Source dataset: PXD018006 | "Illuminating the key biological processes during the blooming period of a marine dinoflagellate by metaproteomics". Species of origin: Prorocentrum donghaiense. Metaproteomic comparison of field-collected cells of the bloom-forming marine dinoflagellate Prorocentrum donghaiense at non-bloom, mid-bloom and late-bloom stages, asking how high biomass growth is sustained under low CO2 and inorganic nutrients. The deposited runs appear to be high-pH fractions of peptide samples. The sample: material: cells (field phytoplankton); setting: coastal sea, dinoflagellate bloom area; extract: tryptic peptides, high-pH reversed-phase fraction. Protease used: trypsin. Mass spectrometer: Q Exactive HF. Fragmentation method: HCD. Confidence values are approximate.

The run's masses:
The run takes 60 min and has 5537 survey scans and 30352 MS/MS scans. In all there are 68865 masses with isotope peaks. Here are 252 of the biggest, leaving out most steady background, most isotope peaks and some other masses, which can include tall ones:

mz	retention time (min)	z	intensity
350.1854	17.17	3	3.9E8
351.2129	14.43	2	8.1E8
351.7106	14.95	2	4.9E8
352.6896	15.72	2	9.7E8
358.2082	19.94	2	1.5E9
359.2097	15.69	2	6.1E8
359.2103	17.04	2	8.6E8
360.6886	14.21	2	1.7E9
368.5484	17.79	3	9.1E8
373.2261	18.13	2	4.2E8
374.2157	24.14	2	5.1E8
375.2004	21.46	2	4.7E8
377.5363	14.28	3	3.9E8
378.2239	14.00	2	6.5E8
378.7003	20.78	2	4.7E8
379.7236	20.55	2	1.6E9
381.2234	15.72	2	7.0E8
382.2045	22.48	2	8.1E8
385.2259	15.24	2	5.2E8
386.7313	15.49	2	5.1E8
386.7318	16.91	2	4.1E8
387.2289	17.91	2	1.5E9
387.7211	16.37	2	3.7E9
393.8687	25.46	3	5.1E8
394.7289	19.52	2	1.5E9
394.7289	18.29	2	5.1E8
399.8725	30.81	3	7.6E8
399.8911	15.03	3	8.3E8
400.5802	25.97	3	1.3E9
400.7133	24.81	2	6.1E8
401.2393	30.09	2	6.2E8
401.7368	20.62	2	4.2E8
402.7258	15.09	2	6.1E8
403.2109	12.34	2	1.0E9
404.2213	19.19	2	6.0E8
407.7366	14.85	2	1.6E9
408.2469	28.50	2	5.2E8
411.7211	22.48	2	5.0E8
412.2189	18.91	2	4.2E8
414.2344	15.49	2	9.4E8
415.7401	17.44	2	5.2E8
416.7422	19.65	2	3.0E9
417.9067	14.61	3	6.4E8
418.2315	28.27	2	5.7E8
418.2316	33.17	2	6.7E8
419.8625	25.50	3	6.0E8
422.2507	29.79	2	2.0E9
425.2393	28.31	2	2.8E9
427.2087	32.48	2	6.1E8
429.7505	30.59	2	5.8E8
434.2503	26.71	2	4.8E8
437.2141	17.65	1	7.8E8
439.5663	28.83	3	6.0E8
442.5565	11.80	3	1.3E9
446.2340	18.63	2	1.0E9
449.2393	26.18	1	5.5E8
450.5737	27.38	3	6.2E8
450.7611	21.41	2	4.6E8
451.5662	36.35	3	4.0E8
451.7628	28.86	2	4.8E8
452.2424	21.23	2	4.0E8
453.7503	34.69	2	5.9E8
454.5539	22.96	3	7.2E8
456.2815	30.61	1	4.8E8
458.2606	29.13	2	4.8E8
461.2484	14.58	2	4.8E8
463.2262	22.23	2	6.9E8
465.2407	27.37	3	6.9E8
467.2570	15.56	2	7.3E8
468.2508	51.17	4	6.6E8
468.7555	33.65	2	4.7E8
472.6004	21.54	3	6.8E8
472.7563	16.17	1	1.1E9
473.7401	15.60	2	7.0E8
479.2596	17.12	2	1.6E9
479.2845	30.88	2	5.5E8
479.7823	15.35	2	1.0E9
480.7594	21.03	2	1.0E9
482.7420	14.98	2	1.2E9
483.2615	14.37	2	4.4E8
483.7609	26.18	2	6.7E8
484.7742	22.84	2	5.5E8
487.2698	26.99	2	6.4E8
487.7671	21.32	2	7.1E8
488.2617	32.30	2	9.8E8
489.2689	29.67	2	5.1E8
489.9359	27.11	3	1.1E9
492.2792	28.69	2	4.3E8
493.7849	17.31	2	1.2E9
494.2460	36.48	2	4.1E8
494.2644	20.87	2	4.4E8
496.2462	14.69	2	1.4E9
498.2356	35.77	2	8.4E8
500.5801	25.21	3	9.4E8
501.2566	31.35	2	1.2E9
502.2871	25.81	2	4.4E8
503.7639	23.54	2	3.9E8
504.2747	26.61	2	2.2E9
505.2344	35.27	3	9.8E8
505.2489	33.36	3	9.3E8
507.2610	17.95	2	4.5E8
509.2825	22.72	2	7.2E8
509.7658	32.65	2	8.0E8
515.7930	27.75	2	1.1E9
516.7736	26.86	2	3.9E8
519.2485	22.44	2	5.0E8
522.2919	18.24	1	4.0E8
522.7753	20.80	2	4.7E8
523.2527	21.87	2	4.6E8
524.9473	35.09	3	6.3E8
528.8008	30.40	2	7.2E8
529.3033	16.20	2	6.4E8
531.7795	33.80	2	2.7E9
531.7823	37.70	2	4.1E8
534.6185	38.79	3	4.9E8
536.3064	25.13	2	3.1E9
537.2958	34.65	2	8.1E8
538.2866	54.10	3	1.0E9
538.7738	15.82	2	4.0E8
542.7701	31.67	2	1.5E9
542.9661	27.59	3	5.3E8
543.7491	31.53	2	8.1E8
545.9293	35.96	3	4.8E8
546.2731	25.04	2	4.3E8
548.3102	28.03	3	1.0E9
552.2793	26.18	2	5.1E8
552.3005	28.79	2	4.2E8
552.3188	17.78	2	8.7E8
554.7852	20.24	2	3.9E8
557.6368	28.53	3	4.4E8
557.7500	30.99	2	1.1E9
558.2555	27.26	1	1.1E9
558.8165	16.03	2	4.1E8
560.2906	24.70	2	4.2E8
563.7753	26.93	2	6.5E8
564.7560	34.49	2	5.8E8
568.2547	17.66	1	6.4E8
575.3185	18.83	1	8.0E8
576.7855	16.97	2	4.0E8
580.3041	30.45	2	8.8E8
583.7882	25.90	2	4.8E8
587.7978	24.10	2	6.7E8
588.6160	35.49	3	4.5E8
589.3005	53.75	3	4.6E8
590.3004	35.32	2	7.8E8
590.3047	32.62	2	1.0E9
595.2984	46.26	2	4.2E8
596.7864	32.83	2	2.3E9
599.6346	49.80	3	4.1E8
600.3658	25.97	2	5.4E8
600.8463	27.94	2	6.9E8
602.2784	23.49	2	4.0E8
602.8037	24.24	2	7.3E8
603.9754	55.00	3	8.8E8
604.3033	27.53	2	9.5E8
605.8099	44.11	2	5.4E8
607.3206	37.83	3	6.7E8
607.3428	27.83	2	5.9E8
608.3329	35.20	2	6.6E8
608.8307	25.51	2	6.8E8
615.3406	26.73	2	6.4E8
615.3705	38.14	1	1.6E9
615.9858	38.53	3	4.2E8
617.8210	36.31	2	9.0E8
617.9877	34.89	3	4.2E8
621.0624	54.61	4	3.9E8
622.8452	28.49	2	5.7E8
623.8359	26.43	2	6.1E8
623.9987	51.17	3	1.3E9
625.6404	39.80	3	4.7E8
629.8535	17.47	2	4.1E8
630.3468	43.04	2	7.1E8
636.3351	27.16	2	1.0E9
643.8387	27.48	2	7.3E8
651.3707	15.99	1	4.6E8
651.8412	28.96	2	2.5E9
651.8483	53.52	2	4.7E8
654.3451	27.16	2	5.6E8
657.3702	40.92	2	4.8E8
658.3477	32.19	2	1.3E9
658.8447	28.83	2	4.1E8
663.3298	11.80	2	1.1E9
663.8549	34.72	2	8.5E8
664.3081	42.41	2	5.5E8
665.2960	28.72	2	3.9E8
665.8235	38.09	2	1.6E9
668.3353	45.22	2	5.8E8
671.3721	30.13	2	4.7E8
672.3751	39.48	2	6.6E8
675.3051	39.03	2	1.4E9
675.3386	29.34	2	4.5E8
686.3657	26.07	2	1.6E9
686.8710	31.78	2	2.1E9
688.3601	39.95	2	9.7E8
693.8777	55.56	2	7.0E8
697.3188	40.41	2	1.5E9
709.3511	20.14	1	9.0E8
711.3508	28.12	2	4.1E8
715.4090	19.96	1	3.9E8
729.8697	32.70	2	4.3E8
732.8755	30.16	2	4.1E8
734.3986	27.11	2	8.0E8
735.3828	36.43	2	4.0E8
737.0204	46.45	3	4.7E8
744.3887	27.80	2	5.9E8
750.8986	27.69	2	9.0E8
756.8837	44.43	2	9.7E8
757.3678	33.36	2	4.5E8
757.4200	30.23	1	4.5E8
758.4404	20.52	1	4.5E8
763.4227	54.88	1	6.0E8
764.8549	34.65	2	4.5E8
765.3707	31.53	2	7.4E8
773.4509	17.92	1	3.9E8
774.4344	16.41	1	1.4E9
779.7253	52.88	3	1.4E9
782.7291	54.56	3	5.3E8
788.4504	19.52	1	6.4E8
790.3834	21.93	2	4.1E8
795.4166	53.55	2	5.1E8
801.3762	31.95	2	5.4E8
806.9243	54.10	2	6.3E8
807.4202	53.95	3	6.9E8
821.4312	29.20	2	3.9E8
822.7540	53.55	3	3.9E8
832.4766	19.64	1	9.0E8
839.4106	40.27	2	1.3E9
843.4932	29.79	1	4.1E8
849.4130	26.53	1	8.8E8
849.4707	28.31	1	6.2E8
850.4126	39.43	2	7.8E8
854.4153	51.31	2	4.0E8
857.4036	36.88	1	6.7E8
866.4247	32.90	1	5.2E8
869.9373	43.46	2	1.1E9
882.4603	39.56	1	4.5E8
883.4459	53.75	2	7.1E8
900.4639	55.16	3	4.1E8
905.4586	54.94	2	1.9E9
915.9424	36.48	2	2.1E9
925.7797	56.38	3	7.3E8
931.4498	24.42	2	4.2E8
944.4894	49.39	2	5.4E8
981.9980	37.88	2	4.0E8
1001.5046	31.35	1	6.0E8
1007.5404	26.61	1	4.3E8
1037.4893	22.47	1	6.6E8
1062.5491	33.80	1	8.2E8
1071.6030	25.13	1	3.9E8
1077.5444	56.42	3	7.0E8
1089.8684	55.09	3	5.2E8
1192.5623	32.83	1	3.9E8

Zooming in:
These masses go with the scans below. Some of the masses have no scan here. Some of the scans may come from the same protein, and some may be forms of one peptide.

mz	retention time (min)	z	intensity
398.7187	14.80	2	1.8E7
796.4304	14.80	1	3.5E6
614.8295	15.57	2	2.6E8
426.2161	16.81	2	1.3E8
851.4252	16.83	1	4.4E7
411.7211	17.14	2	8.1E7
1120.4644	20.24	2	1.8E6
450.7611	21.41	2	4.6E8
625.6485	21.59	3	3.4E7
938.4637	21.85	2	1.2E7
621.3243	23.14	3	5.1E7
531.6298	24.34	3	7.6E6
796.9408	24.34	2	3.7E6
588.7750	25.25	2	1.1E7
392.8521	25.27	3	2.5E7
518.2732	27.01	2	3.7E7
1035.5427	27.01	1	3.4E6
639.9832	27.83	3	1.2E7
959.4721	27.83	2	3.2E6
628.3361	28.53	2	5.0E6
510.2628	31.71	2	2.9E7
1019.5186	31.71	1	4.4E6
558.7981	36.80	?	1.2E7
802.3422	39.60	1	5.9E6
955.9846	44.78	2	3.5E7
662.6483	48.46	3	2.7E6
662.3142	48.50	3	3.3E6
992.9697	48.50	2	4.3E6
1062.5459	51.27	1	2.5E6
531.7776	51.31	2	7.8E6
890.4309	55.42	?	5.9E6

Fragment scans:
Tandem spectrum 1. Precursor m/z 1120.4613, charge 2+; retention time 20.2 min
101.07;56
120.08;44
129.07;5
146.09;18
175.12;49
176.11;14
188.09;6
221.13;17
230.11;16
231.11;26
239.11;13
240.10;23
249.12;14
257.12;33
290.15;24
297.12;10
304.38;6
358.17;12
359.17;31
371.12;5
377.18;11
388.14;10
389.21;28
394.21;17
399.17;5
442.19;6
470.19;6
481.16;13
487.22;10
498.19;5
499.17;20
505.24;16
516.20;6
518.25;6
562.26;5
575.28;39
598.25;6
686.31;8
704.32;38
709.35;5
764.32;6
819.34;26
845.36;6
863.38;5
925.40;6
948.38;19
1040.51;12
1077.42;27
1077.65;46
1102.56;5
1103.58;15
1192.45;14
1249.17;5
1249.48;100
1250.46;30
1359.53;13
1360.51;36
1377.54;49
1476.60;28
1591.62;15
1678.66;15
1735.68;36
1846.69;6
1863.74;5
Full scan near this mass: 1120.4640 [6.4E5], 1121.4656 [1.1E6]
Proposed sequence: FTQQGSDVQGEDEDEGEVDR
P(correct): 0.98
Other candidates: none
Source protein: a variant or close relative of FMN hydroxy acid dehydrogenase domain-containing protein (PCOR1329_LOCUS66617, A0ABN9WEL6, Prorocentrum cordatum)
Marked peaks:
| m/z | ion |
|---|---|
| 101.07 | Q immonium |
| 120.08 | F immonium |
| 175.12 | y1 |
| 221.13 | a2 |
| 230.11 | int. TQ |
| 231.11 | b2-H2O |
| 249.12 | b2 |
| 257.12 | int. QQ |
| 290.15 | y2 |
| 358.17 | int. TQQ |
| 359.17 | b3-H2O |
| 377.18 | b3 |
| 388.14 | int. QGSD |
| 389.21 | y3 |
| 505.24 | b4 |
| 518.25 | y4 |
| 562.26 | b5 |
| 575.28 | y5 |
| 686.31 | y6-H2O |
| 704.32 | y6 |
| 764.32 | b7 |
| 819.34 | y7 |
| 863.38 | b8 |
| 948.38 | y8 |
| 1192.45 | y10 |
| 1249.48 | y11 |
| 1359.53 | y12-H2O |
| 1360.51 | y12-NH3 |
| 1377.54 | y12 |
| 1476.60 | y13 |
| 1591.62 | y14 |
| 1678.66 | y15 |
| 1735.68 | y16 |
| 1863.74 | y17 |

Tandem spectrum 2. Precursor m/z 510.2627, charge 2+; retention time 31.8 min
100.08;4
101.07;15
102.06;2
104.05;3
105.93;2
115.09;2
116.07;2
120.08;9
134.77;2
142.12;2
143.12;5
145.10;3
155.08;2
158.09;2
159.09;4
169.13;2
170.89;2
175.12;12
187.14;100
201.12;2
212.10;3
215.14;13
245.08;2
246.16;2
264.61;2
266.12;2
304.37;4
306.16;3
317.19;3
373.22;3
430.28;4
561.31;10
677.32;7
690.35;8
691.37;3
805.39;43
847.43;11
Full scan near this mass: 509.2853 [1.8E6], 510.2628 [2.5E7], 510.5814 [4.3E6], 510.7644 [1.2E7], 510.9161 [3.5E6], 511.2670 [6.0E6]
Proposed sequence: TLDEMLAAR
P(correct): 0.99
Other candidates: none
Source protein: FMN hydroxy acid dehydrogenase domain-containing protein (PCOR1329_LOCUS66617, A0ABN9WEL6, Prorocentrum cordatum)
Marked peaks:
| m/z | ion |
|---|---|
| 102.06 | E immonium |
| 104.05 | M immonium |
| 158.09 | y1-NH3 |
| 175.12 | y1 |
| 187.14 | a2 |
| 215.14 | b2 |
| 245.08 | int. DE |
| 246.16 | y2 |
| 317.19 | y3 |
| 430.28 | y4 |
| 561.31 | y5 |
| 690.35 | y6 |
| 805.39 | y7 |

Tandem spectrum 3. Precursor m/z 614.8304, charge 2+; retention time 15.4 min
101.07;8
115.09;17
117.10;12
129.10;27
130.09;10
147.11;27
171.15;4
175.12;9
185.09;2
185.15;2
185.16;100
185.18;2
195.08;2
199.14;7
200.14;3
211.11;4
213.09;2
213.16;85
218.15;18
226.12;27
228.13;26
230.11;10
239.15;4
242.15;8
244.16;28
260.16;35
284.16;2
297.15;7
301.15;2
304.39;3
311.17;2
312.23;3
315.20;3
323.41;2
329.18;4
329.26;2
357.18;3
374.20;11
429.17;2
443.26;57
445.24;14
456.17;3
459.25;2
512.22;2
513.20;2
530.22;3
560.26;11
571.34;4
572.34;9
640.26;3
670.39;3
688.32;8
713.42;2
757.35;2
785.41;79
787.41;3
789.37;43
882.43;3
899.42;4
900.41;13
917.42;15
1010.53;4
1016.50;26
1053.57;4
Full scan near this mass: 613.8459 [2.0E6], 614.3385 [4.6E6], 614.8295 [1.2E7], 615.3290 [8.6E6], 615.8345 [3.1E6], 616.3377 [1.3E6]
Proposed sequence: LVVQTQDANP[Oxidation]K
P(correct): 0.75
Other candidates: none
Source protein: ADP/ATP translocase (PCOR1329_LOCUS15689, A0ABN9QYF4, Prorocentrum cordatum), if the peptide is right
Marked peaks:
| m/z | ion |
|---|---|
| 101.07 | Q immonium |
| 129.10 | y1-H2O |
| 130.09 | y1-NH3 |
| 147.11 | y1 |
| 171.15 | int. VV-CO |
| 185.16 | a2 |
| 199.14 | int. VV |
| 200.14 | int. VQ-CO |
| 213.16 | b2 |
| 228.13 | int. VQ |
| 230.11 | int. QT |
| 242.15 | y2-H2O |
| 260.16 | y2 |
| 312.23 | b3 |
| 329.18 | int. VQT |
| 357.18 | y3-NH3 |
| 374.20 | y3 |
| 445.24 | y4 |
| 560.26 | y5 |
| 688.32 | y6 |
| 789.37 | y7 |
| 899.42 | y8-H2O |
| 900.41 | y8-NH3 |
| 1016.50 | y9 |

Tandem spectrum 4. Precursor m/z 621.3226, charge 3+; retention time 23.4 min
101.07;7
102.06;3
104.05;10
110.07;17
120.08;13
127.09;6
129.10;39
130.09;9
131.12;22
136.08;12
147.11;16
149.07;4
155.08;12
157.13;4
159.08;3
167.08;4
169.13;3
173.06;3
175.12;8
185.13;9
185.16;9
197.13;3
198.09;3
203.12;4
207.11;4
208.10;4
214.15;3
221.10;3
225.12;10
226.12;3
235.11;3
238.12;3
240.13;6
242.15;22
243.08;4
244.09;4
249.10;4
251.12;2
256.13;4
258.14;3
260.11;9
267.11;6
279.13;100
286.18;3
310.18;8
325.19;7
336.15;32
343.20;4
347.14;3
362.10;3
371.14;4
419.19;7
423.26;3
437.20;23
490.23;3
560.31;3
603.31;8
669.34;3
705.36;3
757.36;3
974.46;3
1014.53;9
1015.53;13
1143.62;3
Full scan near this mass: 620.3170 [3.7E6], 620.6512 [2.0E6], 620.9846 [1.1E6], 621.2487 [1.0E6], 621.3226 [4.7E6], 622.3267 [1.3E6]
Proposed sequence: LQMQSEKPVEEHLYK with an M+3 precursor
P(correct): 0.90
Other candidates: none
Source protein: ADP/ATP translocase (PCOR1329_LOCUS15689, A0ABN9QYF4, Prorocentrum cordatum)
Marked peaks:
| m/z | ion |
|---|---|
| 101.07 | Q immonium |
| 102.06 | E immonium |
| 104.05 | M immonium |
| 110.07 | H immonium |
| 129.10 | y1-H2O |
| 130.09 | y1-NH3 |
| 136.08 | Y immonium |
| 147.11 | y1 |
| 214.15 | a2 |
| 225.12 | b2-NH3 |
| 242.15 | b2 |
| 310.18 | y2 |
| 347.14 | int. MQS |
| 423.26 | y3 |
| 560.31 | y4 |
| 705.36 | int. PVEEHL |
| 1014.53 | y8 |
| 1015.53 | y8 M+1 |

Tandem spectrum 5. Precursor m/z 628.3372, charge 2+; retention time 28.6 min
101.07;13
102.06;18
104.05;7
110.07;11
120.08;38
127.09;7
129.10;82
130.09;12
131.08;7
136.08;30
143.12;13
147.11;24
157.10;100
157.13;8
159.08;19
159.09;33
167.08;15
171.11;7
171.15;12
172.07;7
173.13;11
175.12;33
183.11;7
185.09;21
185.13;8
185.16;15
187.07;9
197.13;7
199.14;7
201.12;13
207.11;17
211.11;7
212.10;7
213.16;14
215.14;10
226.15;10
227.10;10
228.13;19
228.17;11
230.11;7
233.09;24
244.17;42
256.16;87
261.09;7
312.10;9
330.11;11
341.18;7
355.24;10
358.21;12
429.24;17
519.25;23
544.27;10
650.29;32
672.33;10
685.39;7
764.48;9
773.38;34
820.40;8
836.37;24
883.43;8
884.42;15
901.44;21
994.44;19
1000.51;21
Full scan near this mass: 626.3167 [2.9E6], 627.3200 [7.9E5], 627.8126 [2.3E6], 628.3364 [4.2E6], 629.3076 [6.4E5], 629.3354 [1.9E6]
Proposed sequence: [Carbamyl]-LVVQTQDANPK
P(correct): 0.90
Other candidates: none
Source protein: ADP/ATP translocase (PCOR1329_LOCUS15689, A0ABN9QYF4, Prorocentrum cordatum)
Marked peaks:
| m/z | ion |
|---|---|
| 101.07 | Q immonium |
| 129.10 | a1 |
| 130.09 | y1-NH3 |
| 147.11 | y1 |
| 157.10 | b1 |
| 159.08 | int. DA-CO |
| 171.15 | int. VV-CO |
| 187.07 | int. DA |
| 199.14 | int. VV |
| 212.10 | int. NP |
| 226.15 | y2-H2O |
| 228.13 | int. VQ |
| 228.17 | a2 |
| 230.11 | int. QT |
| 244.17 | y2 |
| 256.16 | b2 |
| 341.18 | y3-NH3 |
| 355.24 | b3 |
| 358.21 | y3 |
| 429.24 | y4 |
| 544.27 | y5 |
| 672.33 | y6 |
| 773.38 | y7 |
| 883.43 | y8-H2O |
| 884.42 | y8-NH3 |
| 901.44 | y8 |
| 1000.51 | y9 |

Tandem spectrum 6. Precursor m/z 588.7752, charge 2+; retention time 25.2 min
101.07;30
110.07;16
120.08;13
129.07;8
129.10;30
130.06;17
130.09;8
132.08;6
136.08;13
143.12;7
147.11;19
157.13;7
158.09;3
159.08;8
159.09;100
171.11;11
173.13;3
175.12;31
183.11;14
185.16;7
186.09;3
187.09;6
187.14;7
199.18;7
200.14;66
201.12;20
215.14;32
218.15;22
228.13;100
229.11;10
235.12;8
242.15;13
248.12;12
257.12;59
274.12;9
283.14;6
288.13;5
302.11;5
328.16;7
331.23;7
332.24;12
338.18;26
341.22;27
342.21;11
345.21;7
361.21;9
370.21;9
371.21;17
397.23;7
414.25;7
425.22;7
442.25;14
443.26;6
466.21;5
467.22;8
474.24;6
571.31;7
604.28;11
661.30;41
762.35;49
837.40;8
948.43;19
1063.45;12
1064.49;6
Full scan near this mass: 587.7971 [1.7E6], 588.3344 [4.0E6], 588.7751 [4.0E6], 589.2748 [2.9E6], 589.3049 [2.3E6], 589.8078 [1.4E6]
Proposed sequence: LDWTGHEYR
P(correct): 0.99
Other candidates: none
Source protein: 6-phosphogluconolactonase (PCOR1329_LOCUS42075, A0ABN9TT29, Prorocentrum cordatum)
Marked peaks:
| m/z | ion |
|---|---|
| 110.07 | H immonium |
| 136.08 | Y immonium |
| 158.09 | y1-NH3 |
| 159.09 | W immonium |
| 175.12 | y1 |
| 201.12 | a2 |
| 229.11 | b2 |
| 338.18 | y2 |
| 466.21 | y7-NH3^2+ |
| 467.22 | y3 |
| 604.28 | y4 |
| 661.30 | y5 |
| 762.35 | y6 |
| 948.43 | y7 |
| 1063.45 | y8 |

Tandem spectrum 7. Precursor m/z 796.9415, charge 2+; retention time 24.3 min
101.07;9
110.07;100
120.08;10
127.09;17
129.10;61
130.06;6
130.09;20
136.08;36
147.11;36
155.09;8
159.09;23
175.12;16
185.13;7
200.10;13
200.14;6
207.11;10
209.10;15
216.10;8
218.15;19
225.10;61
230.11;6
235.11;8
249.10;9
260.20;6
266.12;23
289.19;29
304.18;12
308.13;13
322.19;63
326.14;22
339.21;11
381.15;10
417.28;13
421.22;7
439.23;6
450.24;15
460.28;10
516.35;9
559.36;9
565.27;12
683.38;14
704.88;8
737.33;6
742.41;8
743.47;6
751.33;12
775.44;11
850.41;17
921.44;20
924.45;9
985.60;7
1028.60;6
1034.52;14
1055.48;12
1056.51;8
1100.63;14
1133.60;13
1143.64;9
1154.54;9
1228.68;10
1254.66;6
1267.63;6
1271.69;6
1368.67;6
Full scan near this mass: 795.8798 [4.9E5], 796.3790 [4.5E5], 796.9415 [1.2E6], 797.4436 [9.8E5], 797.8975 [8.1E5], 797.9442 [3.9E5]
Proposed sequence: LAHQDGEVAIVK[Carbamyl]AAK
P(correct): 0.90
Other candidates: none
Source protein: FMN hydroxy acid dehydrogenase domain-containing protein (PCOR1329_LOCUS66617, A0ABN9WEL6, Prorocentrum cordatum)
Marked peaks:
| m/z | ion |
|---|---|
| 101.07 | Q immonium |
| 110.07 | H immonium |
| 129.10 | y1-H2O |
| 130.09 | y1-NH3 |
| 147.11 | y1 |
| 185.13 | b2 |
| 200.14 | y2-H2O |
| 209.10 | int. AH |
| 218.15 | y2 |
| 266.12 | int. HQ |
| 289.19 | y3 |
| 304.18 | b3-H2O |
| 322.19 | b3 |
| 381.15 | int. HQD |
| 450.24 | b4 |
| 460.28 | y4 |
| 559.36 | y5 |
| 565.27 | b5 |
| 704.88 | y13^2+ |
| 743.47 | y7 |
| 751.33 | b7 |
| 850.41 | b8 |
| 921.44 | b9 |
| 1028.60 | y10 |
| 1034.52 | b10 |
| 1133.60 | b11 |
| 1143.64 | y11 |
| 1254.66 | y12-NH3 |
| 1271.69 | y12 |

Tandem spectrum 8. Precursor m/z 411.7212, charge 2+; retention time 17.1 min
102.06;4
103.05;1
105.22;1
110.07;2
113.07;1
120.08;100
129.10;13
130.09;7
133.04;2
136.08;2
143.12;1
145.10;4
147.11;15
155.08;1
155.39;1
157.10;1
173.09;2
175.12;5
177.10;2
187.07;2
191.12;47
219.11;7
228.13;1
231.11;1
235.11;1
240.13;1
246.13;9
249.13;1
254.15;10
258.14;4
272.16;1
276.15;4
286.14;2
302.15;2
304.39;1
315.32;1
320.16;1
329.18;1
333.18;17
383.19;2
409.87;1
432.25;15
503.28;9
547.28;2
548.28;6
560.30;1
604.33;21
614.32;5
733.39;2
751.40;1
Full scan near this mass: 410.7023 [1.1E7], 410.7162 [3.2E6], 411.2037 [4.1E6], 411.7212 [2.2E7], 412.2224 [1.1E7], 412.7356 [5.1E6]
Proposed sequence: AFTAVGEK
P(correct): 0.50
Other candidates: AFATVGEK (0.25)
The peaks leave doubt about the order of one residue pair.
Marked peaks under the best match:
| m/z | ion |
|---|---|
| 102.06 | E immonium |
| 120.08 | F immonium |
| 129.10 | y1-H2O |
| 130.09 | y1-NH3 |
| 145.10 | int. TA-CO |
| 147.11 | y1 |
| 155.08 | int. TA-H2O |
| 157.10 | int. VG |
| 173.09 | int. TA |
| 187.07 | int. GE |
| 191.12 | a2 |
| 219.11 | b2 |
| 228.13 | int. AVG |
| 249.13 | int. FT |
| 258.14 | y2-H2O |
| 276.15 | y2 |
| 286.14 | int. VGE |
| 302.15 | b3-H2O |
| 320.16 | b3 |
| 329.18 | int. TAVG |
| 333.18 | y3 |
| 432.25 | y4 |
| 503.28 | y5 |
| 547.28 | b6 |
| 604.33 | y6 |
| 733.39 | y7-H2O |
| 751.40 | y7 |

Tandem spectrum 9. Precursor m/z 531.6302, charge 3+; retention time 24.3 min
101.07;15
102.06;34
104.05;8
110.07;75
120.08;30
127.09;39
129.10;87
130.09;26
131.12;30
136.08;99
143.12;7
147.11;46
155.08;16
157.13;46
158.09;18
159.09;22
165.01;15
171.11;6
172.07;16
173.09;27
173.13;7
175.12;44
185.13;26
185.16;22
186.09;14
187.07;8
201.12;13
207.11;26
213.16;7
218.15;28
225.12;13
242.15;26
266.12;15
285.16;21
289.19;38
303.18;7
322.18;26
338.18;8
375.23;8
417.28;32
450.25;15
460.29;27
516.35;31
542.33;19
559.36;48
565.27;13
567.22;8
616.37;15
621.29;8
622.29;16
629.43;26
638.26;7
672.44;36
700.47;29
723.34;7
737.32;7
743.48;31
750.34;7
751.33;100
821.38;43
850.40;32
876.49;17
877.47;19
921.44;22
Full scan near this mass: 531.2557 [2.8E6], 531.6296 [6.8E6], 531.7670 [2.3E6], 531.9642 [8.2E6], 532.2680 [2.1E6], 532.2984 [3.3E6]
Same neutral mass as scan 7, in a different charge state and at about the same time. The peaks in common include scan 7's b8, b9, y1, y2, y3, y4, y5 and y7.
Proposed sequence: LAHQDGEVAIVK[Carbamyl]AAK
P(correct): 0.90
Other candidates: none
Source protein: FMN hydroxy acid dehydrogenase domain-containing protein (PCOR1329_LOCUS66617, A0ABN9WEL6, Prorocentrum cordatum)
Marked peaks:
| m/z | ion |
|---|---|
| 101.07 | Q immonium |
| 102.06 | E immonium |
| 110.07 | H immonium |
| 129.10 | y1-H2O |
| 130.09 | y1-NH3 |
| 143.12 | int. VA-CO |
| 147.11 | y1 |
| 157.13 | a2 |
| 171.11 | int. VA |
| 185.13 | b2 |
| 185.16 | int. IV-CO |
| 187.07 | int. GE |
| 201.12 | y2-NH3 |
| 213.16 | int. IV |
| 218.15 | y2 |
| 266.12 | int. HQ |
| 289.19 | y3 |
| 322.18 | b3 |
| 450.25 | b4 |
| 460.29 | y4 |
| 542.33 | y5-NH3 |
| 559.36 | y5 |
| 565.27 | b5 |
| 622.29 | b6 |
| 672.44 | y6 |
| 723.34 | a7 |
| 743.48 | y7 |
| 751.33 | b7 |
| 850.40 | b8 |
| 921.44 | b9 |

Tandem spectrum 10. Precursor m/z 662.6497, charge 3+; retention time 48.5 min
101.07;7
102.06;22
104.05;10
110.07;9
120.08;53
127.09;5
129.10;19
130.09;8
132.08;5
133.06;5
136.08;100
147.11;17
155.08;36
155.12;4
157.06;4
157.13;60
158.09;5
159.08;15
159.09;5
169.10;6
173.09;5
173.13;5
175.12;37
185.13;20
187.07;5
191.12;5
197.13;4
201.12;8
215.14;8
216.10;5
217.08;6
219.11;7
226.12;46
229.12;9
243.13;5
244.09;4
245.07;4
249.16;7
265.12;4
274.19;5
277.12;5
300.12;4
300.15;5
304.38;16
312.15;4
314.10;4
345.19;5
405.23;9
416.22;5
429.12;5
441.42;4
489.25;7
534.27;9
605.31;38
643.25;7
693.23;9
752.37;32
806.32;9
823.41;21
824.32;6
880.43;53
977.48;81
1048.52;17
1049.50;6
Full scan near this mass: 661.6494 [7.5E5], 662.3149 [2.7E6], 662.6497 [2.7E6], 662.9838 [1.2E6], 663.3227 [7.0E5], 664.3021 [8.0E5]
Proposed sequence: IDDDTTYIAPGAFAEMVR with an M+1 precursor
P(correct): 0.99
Other candidates: none
Source protein: Hexosyltransferase (PCOR1329_LOCUS17806, A0ABN9R9C0, Prorocentrum cordatum)
Marked peaks:
| m/z | ion |
|---|---|
| 102.06 | E immonium |
| 104.05 | M immonium |
| 120.08 | F immonium |
| 127.09 | int. PG-CO |
| 136.08 | Y immonium |
| 155.08 | int. PG |
| 157.13 | int. IA-CO |
| 158.09 | y1-NH3 |
| 169.10 | int. AP |
| 175.12 | y1 |
| 185.13 | int. IA |
| 191.12 | int. AF-CO |
| 201.12 | a2 |
| 217.08 | int. DT |
| 219.11 | int. AF |
| 226.12 | int. APG |
| 229.12 | b2 |
| 265.12 | int. TY |
| 274.19 | y2 |
| 405.23 | y3 |
| 489.25 | y9^2+ |
| 534.27 | y4 |
| 605.31 | y5 |
| 643.25 | b6-H2O |
| 752.37 | y6 |
| 806.32 | b7-H2O |
| 823.41 | y7 |
| 880.43 | y8 |
| 977.48 | y9 |
| 1048.52 | y10 |

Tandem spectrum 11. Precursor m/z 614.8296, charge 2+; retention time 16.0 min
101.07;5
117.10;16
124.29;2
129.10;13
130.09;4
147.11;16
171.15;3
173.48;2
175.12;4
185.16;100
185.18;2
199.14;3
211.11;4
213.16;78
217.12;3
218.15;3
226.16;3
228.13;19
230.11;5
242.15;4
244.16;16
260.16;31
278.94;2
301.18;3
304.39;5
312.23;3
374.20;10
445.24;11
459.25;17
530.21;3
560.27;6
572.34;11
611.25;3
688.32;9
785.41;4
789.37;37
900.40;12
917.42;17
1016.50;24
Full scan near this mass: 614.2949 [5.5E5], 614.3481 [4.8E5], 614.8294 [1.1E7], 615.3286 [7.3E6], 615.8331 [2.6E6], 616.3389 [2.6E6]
Proposed sequence: LVVQTQDANP[Oxidation]K
P(correct): 0.75
Other candidates: none
Source protein: ADP/ATP translocase (PCOR1329_LOCUS15689, A0ABN9QYF4, Prorocentrum cordatum), if the peptide is right
Marked peaks:
| m/z | ion |
|---|---|
| 101.07 | Q immonium |
| 129.10 | y1-H2O |
| 130.09 | y1-NH3 |
| 147.11 | y1 |
| 171.15 | int. VV-CO |
| 185.16 | a2 |
| 199.14 | int. VV |
| 213.16 | b2 |
| 228.13 | int. VQ |
| 230.11 | int. QT |
| 242.15 | y2-H2O |
| 260.16 | y2 |
| 312.23 | b3 |
| 374.20 | y3 |
| 445.24 | y4 |
| 560.27 | y5 |
| 688.32 | y6 |
| 789.37 | y7 |
| 900.40 | y8-NH3 |
| 917.42 | y8 |
| 1016.50 | y9 |

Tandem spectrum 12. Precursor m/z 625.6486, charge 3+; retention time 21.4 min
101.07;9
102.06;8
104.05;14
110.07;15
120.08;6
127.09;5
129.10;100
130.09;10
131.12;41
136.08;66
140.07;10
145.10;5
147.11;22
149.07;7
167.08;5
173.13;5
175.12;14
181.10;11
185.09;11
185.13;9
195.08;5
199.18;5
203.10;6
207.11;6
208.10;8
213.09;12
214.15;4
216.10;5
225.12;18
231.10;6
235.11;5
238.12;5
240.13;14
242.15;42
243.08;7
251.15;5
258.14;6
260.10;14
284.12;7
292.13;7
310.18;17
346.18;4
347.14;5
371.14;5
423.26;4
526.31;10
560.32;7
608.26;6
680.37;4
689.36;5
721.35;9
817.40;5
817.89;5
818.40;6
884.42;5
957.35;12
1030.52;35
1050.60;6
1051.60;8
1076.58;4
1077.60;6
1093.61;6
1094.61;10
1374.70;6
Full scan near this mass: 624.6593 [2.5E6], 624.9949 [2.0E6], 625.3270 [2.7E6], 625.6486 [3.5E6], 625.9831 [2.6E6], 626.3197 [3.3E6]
Proposed sequence: LQMQSEKP[Oxidation]VEEHLYK
P(correct): 0.70
Other candidates: none
Source protein: ADP/ATP translocase (PCOR1329_LOCUS15689, A0ABN9QYF4, Prorocentrum cordatum), if the peptide is right
Marked peaks:
| m/z | ion |
|---|---|
| 101.07 | Q immonium |
| 102.06 | E immonium |
| 104.05 | M immonium |
| 110.07 | H immonium |
| 129.10 | y1-H2O |
| 130.09 | y1-NH3 |
| 136.08 | Y immonium |
| 147.11 | y1 |
| 214.15 | a2 |
| 225.12 | b2-NH3 |
| 242.15 | b2 |
| 310.18 | y2 |
| 347.14 | int. MQS |
| 423.26 | y3 |
| 560.32 | y4 |
| 608.26 | int. P[Oxidation]VEEH |
| 689.36 | y5 |
| 721.35 | int. P[Oxidation]VEEHL |
| 817.40 | y13^2+ |
| 818.40 | y6 |
| 1030.52 | y8 |

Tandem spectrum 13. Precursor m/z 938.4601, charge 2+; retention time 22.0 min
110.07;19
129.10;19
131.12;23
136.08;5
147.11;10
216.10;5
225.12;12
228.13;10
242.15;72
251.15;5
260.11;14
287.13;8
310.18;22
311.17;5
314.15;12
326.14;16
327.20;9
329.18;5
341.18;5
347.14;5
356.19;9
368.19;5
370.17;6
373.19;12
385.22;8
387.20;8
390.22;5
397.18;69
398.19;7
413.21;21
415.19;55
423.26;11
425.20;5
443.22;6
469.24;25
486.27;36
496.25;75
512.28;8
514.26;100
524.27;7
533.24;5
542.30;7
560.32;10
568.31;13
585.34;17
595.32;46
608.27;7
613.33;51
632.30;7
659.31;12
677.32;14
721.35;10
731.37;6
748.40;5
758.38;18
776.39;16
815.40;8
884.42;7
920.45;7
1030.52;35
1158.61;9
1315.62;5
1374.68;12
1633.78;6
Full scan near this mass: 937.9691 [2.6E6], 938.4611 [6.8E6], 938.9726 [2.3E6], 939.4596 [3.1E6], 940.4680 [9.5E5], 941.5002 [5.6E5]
Proposed sequence: LQMQSEKP[Oxidation]VEEHLYK with an M+1 precursor
P(correct): 0.45
Other candidates: none
Source protein: ADP/ATP translocase (PCOR1329_LOCUS15689, A0ABN9QYF4, Prorocentrum cordatum), if the peptide is right
Marked peaks:
| m/z | ion |
|---|---|
| 110.07 | H immonium |
| 129.10 | y1-H2O |
| 136.08 | Y immonium |
| 147.11 | y1 |
| 225.12 | b2-NH3 |
| 242.15 | b2 |
| 310.18 | y2 |
| 347.14 | int. MQS |
| 373.19 | b3 |
| 423.26 | y3 |
| 560.32 | y4 |
| 608.27 | int. P[Oxidation]VEEH |
| 721.35 | int. P[Oxidation]VEEHL |
| 1030.52 | y8 |
| 1158.61 | y9 |
| 1315.62 | b11 |
| 1374.68 | y11 |
| 1633.78 | y13 |

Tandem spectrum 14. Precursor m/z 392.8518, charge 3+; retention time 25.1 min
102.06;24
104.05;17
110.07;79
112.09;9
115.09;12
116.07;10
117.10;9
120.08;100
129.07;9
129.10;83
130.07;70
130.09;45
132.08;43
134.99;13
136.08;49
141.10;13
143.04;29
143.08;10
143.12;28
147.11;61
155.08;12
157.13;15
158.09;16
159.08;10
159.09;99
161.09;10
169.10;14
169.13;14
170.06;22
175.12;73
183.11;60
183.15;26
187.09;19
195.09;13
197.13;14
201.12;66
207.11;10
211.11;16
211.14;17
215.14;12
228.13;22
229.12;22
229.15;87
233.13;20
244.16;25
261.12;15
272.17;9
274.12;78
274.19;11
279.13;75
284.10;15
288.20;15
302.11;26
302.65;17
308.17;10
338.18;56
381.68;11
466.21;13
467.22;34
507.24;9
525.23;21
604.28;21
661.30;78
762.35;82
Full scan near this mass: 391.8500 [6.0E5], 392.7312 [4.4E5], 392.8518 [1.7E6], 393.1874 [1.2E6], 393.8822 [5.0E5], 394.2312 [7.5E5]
The same neutral mass as scan 6, at another charge and at about the same time. Recurring here: that scan's b2, y1, y2, y3, y4, y5 and y6.
Proposed sequence: LDWTGHEYR
P(correct): 0.99
Other candidates: none
Source protein: 6-phosphogluconolactonase (PCOR1329_LOCUS42075, A0ABN9TT29, Prorocentrum cordatum)
Marked peaks:
| m/z | ion |
|---|---|
| 102.06 | E immonium |
| 110.07 | H immonium |
| 112.09 | R-NH3 immonium |
| 136.08 | Y immonium |
| 158.09 | y1-NH3 |
| 159.09 | W immonium |
| 175.12 | y1 |
| 201.12 | a2 |
| 211.11 | b2-H2O |
| 229.12 | b2 |
| 302.65 | y4^2+ |
| 338.18 | y2 |
| 381.68 | y6^2+ |
| 466.21 | y7-NH3^2+ |
| 467.22 | y3 |
| 604.28 | y4 |
| 661.30 | y5 |
| 762.35 | y6 |

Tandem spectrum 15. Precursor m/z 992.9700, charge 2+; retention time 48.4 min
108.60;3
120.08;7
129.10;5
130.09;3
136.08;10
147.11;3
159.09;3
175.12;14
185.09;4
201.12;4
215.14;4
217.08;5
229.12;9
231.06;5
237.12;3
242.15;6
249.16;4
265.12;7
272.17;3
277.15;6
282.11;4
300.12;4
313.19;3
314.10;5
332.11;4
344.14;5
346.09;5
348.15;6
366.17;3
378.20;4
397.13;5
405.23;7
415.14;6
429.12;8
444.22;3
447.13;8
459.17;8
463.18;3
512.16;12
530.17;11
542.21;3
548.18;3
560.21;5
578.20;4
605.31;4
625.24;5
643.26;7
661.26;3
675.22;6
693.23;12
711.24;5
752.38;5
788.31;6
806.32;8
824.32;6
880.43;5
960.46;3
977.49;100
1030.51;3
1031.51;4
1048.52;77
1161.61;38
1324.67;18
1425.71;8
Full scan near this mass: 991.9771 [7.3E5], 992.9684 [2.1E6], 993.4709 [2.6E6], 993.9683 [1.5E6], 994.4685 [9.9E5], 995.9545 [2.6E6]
Proposed sequence: IDDDTTYIAPGAFAEMVR
P(correct): 0.99
Other candidates: none
Source protein: Hexosyltransferase (PCOR1329_LOCUS17806, A0ABN9R9C0, Prorocentrum cordatum)
Marked peaks:
| m/z | ion |
|---|---|
| 120.08 | F immonium |
| 136.08 | Y immonium |
| 175.12 | y1 |
| 201.12 | a2 |
| 217.08 | int. DT |
| 229.12 | b2 |
| 231.06 | int. DD |
| 237.12 | int. TY-CO |
| 249.16 | int. YI-CO |
| 265.12 | int. TY |
| 277.15 | int. YI |
| 314.10 | int. DDT-H2O |
| 332.11 | int. DDT |
| 344.14 | b3 |
| 346.09 | int. DDD |
| 348.15 | int. FAE |
| 366.17 | int. TTY |
| 378.20 | int. TYI |
| 405.23 | y3 |
| 444.22 | int. PGAFA |
| 447.13 | int. DDDT |
| 459.17 | b4 |
| 542.21 | b5-H2O |
| 605.31 | y5 |
| 643.26 | b6-H2O |
| 661.26 | b6 |
| 752.38 | y6 |
| 806.32 | b7-H2O |
| 824.32 | b7 |
| 880.43 | y8 |
| 960.46 | y9-NH3 |
| 977.49 | y9 |
| 1030.51 | y10-H2O |
| 1031.51 | y10-H2O M+1 |
| 1048.52 | y10 |
| 1161.61 | y11 |
| 1324.67 | y12 |
| 1425.71 | y13 |

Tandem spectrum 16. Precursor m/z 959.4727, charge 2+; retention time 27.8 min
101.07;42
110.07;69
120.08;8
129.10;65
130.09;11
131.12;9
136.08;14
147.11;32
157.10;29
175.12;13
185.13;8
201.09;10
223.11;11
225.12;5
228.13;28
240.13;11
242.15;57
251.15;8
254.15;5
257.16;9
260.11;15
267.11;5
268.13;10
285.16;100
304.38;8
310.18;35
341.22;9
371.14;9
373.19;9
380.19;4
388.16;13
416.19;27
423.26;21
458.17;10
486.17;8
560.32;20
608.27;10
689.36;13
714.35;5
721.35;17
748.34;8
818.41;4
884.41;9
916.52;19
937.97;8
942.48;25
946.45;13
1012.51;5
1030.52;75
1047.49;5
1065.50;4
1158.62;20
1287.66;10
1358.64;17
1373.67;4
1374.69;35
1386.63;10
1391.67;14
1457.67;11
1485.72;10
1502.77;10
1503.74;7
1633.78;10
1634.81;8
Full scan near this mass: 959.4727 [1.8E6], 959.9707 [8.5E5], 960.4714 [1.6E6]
Proposed sequence: [Carbamyl]-LQMQSEKP[Oxidation]VEEHLYK
P(correct): 0.90
Other candidates: none
Source protein: ADP/ATP translocase (PCOR1329_LOCUS15689, A0ABN9QYF4, Prorocentrum cordatum)
Marked peaks:
| m/z | ion |
|---|---|
| 101.07 | Q immonium |
| 110.07 | H immonium |
| 129.10 | a1 |
| 130.09 | y1-NH3 |
| 136.08 | Y immonium |
| 147.11 | y1 |
| 157.10 | b1 |
| 242.15 | int. KP[Oxidation] |
| 251.15 | int. HL |
| 257.16 | a2 |
| 260.11 | int. QM |
| 267.11 | int. EH |
| 268.13 | b2-NH3 |
| 285.16 | b2 |
| 310.18 | y2 |
| 341.22 | int. KP[Oxidation]V |
| 380.19 | int. EHL |
| 388.16 | int. QMQ |
| 416.19 | b3 |
| 423.26 | y3 |
| 560.32 | y4 |
| 608.27 | int. P[Oxidation]VEEH |
| 689.36 | y5 |
| 721.35 | int. P[Oxidation]VEEHL |
| 748.34 | b12^2+ |
| 818.41 | y6 |
| 1012.51 | y8-H2O |
| 1030.52 | y8 |
| 1158.62 | y9 |
| 1287.66 | y10 |
| 1358.64 | b11 |
| 1374.69 | y11 |
| 1485.72 | y12-NH3 |
| 1502.77 | y12 |
| 1633.78 | y13 |

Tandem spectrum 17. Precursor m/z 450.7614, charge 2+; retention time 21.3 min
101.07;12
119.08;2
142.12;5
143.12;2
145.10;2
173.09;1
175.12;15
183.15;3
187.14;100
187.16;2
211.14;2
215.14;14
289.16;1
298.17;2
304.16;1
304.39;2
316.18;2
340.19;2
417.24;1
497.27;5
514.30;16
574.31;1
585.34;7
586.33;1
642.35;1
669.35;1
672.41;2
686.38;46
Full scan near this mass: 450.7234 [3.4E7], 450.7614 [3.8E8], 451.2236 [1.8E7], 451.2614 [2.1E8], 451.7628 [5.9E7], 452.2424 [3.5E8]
Proposed sequence: TLTAPIER
P(correct): 0.50
Other candidates: TITAPIER (0.50)
The I/L forms fit the peaks equally well.
Source protein: ADP/ATP translocase (PCOR1329_LOCUS15689, A0ABN9QYF4, Prorocentrum cordatum)
Marked peaks under the best match:
| m/z | ion |
|---|---|
| 145.10 | int. TA-CO |
| 173.09 | int. TA |
| 175.12 | y1 |
| 183.15 | int. PI-CO |
| 187.14 | a2 |
| 211.14 | int. PI |
| 215.14 | b2 |
| 298.17 | b3-H2O |
| 304.16 | y2 |
| 316.18 | b3 |
| 340.19 | int. PIE |
| 417.24 | y3 |
| 497.27 | y4-NH3 |
| 514.30 | y4 |
| 585.34 | y5 |
| 669.35 | y6-NH3 |
| 686.38 | y6 |

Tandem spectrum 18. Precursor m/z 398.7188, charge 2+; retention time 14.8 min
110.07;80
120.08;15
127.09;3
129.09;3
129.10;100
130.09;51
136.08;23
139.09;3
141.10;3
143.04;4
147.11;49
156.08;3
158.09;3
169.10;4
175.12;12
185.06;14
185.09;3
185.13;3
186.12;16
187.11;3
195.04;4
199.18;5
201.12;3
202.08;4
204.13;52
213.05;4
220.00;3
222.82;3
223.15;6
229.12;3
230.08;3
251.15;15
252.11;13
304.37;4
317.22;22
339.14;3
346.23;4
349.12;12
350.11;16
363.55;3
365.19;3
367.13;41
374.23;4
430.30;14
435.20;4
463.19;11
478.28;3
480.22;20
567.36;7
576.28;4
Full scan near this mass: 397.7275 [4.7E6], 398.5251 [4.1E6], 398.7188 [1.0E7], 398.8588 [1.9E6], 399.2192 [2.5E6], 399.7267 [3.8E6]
Proposed sequence: DNHILGK
P(correct): 0.95
Other candidates: none
Source protein: Uncharacterized protein (PMIC02512_LOCUS756, A0A7S2TCC2, Prorocentrum micans)
Marked peaks:
| m/z | ion |
|---|---|
| 110.07 | H immonium |
| 129.10 | y1-H2O |
| 130.09 | y1-NH3 |
| 147.11 | y1 |
| 186.12 | y2-H2O |
| 187.11 | y2-NH3 |
| 202.08 | a2 |
| 204.13 | y2 |
| 213.05 | b2-NH3 |
| 223.15 | int. HI-CO |
| 230.08 | b2 |
| 251.15 | int. HI |
| 252.11 | int. NH |
| 317.22 | y3 |
| 339.14 | a3 |
| 349.12 | b3-H2O |
| 350.11 | b3-NH3 |
| 365.19 | int. NHI |
| 367.13 | b3 |
| 430.30 | y4 |
| 463.19 | b4-NH3 |
| 480.22 | b4 |
| 567.36 | y5 |
| 576.28 | b5-NH3 |

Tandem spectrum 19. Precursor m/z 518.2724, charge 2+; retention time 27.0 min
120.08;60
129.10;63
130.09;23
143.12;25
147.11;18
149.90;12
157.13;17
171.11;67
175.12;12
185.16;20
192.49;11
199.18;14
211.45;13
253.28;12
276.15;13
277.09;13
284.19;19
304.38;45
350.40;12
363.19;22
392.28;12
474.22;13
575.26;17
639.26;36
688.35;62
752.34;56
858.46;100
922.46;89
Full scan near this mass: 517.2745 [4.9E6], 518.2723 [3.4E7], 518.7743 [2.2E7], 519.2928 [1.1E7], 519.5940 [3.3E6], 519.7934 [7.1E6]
Proposed sequence: IGLLM[Oxidation]ESEK
P(correct): 0.98
Other candidates: none
Source protein: Small ribosomal subunit protein uS4 N-terminal domain-containing protein (PCOR1329_LOCUS82982, A0ABN9Y6P8, Prorocentrum cordatum)
Marked peaks:
| m/z | ion |
|---|---|
| 129.10 | y1-H2O |
| 130.09 | y1-NH3 |
| 143.12 | a2 |
| 147.11 | y1 |
| 171.11 | b2 |
| 276.15 | y2 |
| 284.19 | b3 |
| 363.19 | y3 |
| 474.22 | y4-H2O |
| 575.26 | y5-CH4SO |
| 639.26 | y5 |
| 688.35 | y6-CH4SO |
| 752.34 | y6 |
| 858.46 | y8-CH4SO |
| 922.46 | y8 |

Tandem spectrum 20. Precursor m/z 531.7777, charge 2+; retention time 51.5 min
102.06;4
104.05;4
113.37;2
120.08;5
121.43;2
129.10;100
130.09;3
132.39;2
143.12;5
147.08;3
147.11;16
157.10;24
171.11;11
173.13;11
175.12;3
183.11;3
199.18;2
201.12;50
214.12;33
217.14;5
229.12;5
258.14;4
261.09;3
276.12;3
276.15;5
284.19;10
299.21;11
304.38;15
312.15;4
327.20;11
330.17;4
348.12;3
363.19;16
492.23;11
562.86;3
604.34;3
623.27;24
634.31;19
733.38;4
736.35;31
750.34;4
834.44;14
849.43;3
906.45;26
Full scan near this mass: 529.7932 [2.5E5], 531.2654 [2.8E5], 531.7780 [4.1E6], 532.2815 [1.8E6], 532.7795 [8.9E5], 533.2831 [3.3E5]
Relative to scan 19, the neutral mass is about 27.01 Da heavier. The peaks in common include scan 19's y1, y2 and y3.
Proposed sequence: [Carbamyl]-IGLLMESEK
P(correct): 0.85
Other candidates: none
Source protein: Small ribosomal subunit protein uS4 N-terminal domain-containing protein (PCOR1329_LOCUS82982, A0ABN9Y6P8, Prorocentrum cordatum)
Marked peaks:
| m/z | ion |
|---|---|
| 102.06 | E immonium |
| 104.05 | M immonium |
| 129.10 | a1 |
| 130.09 | y1-NH3 |
| 143.12 | int. GL-CO |
| 147.11 | y1 |
| 157.10 | b1 |
| 171.11 | int. GL |
| 214.12 | b2 |
| 258.14 | y2-H2O |
| 261.09 | int. ME |
| 276.15 | y2 |
| 284.19 | int. GLL |
| 299.21 | a3 |
| 327.20 | b3 |
| 348.12 | int. MES |
| 363.19 | y3 |
| 492.23 | y4 |
| 623.27 | y5 |
| 736.35 | y6 |
| 849.43 | y7 |
| 906.45 | y8 |

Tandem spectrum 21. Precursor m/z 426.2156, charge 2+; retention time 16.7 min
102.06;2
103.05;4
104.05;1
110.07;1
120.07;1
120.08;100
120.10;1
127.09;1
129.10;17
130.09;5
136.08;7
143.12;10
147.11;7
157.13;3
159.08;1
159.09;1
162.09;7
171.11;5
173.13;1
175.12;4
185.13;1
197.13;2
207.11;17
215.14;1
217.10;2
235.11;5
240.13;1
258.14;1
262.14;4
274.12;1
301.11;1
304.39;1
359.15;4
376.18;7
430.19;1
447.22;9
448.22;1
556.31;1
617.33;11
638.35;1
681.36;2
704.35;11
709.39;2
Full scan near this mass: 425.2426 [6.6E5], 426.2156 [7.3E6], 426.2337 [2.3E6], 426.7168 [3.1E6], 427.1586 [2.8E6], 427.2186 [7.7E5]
Proposed sequence: FSGIANDK
P(correct): 0.95
Other candidates: none
Source protein: Ribosomal eL28/Mak16 domain-containing protein (PCOR1329_LOCUS62414, A0ABN9VYV7, Prorocentrum cordatum)
Marked peaks:
| m/z | ion |
|---|---|
| 120.08 | F immonium |
| 129.10 | y1-H2O |
| 130.09 | y1-NH3 |
| 143.12 | int. GI-CO |
| 147.11 | y1 |
| 157.13 | int. IA-CO |
| 171.11 | int. GI |
| 185.13 | int. IA |
| 207.11 | a2 |
| 217.10 | b2-H2O |
| 235.11 | b2 |
| 240.13 | int. SGI-H2O |
| 258.14 | int. SGI |
| 262.14 | y2 |
| 274.12 | b3-H2O |
| 359.15 | y3-NH3 |
| 376.18 | y3 |
| 430.19 | y4-NH3 |
| 447.22 | y4 |
| 617.33 | y6 |
| 704.35 | y7 |

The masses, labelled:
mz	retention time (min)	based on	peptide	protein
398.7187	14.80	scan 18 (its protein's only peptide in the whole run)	DNHILGK	Uncharacterized protein (A0A7S2TCC2) (rests on one peptide)
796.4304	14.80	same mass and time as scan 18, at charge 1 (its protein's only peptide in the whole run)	DNHILGK	Uncharacterized protein (A0A7S2TCC2) (rests on one peptide)
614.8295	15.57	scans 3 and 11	LVVQTQDANP[Oxidation]K (uncertain)	ADP/ATP translocase (A0ABN9QYF4), if the peptide is right
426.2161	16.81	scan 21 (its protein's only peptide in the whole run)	FSGIANDK	Ribosomal eL28/Mak16 domain-containing protein (A0ABN9VYV7) (rests on one peptide)
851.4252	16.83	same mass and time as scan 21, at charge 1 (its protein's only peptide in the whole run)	FSGIANDK	Ribosomal eL28/Mak16 domain-containing protein (A0ABN9VYV7) (rests on one peptide)
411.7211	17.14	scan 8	AFTAVGEK (only a guess)	-
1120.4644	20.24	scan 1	FTQQGSDVQGEDEDEGEVDR	a variant or close relative of FMN hydroxy acid dehydrogenase domain-containing protein (A0ABN9WEL6)
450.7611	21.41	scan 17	TLTAPIER (I or L uncertain)	ADP/ATP translocase (A0ABN9QYF4)
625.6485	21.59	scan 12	LQMQSEKP[Oxidation]VEEHLYK (uncertain)	ADP/ATP translocase (A0ABN9QYF4), if the peptide is right
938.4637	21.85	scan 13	LQMQSEKP[Oxidation]VEEHLYK with an M+1 precursor (only a guess)	ADP/ATP translocase (A0ABN9QYF4), if the peptide is right
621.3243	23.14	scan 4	LQMQSEKPVEEHLYK with an M+3 precursor	ADP/ATP translocase (A0ABN9QYF4)
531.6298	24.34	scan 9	LAHQDGEVAIVK[Carbamyl]AAK	FMN hydroxy acid dehydrogenase domain-containing protein (A0ABN9WEL6)
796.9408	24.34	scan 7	LAHQDGEVAIVK[Carbamyl]AAK	FMN hydroxy acid dehydrogenase domain-containing protein (A0ABN9WEL6)
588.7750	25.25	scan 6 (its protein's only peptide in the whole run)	LDWTGHEYR	6-phosphogluconolactonase (A0ABN9TT29) (rests on one peptide)
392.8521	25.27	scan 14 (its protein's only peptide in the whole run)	LDWTGHEYR	6-phosphogluconolactonase (A0ABN9TT29) (rests on one peptide)
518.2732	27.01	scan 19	IGLLM[Oxidation]ESEK	Small ribosomal subunit protein uS4 N-terminal domain-containing protein (A0ABN9Y6P8)
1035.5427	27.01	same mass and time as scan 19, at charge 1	IGLLM[Oxidation]ESEK	Small ribosomal subunit protein uS4 N-terminal domain-containing protein (A0ABN9Y6P8)
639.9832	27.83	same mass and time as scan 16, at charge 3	[Carbamyl]-LQMQSEKP[Oxidation]VEEHLYK	ADP/ATP translocase (A0ABN9QYF4)
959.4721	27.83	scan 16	[Carbamyl]-LQMQSEKP[Oxidation]VEEHLYK	ADP/ATP translocase (A0ABN9QYF4)
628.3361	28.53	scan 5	[Carbamyl]-LVVQTQDANPK	ADP/ATP translocase (A0ABN9QYF4)
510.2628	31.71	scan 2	TLDEMLAAR	FMN hydroxy acid dehydrogenase domain-containing protein (A0ABN9WEL6)
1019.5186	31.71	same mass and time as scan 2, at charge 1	TLDEMLAAR	FMN hydroxy acid dehydrogenase domain-containing protein (A0ABN9WEL6)
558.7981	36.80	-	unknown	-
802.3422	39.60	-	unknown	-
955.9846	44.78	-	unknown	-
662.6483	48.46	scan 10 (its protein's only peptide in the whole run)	IDDDTTYIAPGAFAEMVR with an M+1 precursor	Hexosyltransferase (A0ABN9R9C0) (rests on one peptide)
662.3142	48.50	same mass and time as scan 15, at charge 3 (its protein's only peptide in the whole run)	IDDDTTYIAPGAFAEMVR	Hexosyltransferase (A0ABN9R9C0) (rests on one peptide)
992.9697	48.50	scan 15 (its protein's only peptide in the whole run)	IDDDTTYIAPGAFAEMVR	Hexosyltransferase (A0ABN9R9C0) (rests on one peptide)
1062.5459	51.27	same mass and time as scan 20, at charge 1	[Carbamyl]-IGLLMESEK	Small ribosomal subunit protein uS4 N-terminal domain-containing protein (A0ABN9Y6P8)
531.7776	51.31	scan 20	[Carbamyl]-IGLLMESEK	Small ribosomal subunit protein uS4 N-terminal domain-containing protein (A0ABN9Y6P8)
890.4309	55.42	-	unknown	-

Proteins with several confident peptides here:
- Scans 1, 2, 7 and 9: 3 peptides of FMN hydroxy acid dehydrogenase domain-containing protein (PCOR1329_LOCUS66617, A0ABN9WEL6, Prorocentrum cordatum) or of its close relatives.
- Scans 4, 5, 16 and 17: 3 peptides of ADP/ATP translocase (PCOR1329_LOCUS15689, A0ABN9QYF4, Prorocentrum cordatum). These scans cover residues 65-72, 75-85 and 282-296 of its 345 residues. Scans 3, 11, 12 and 13 may belong here too.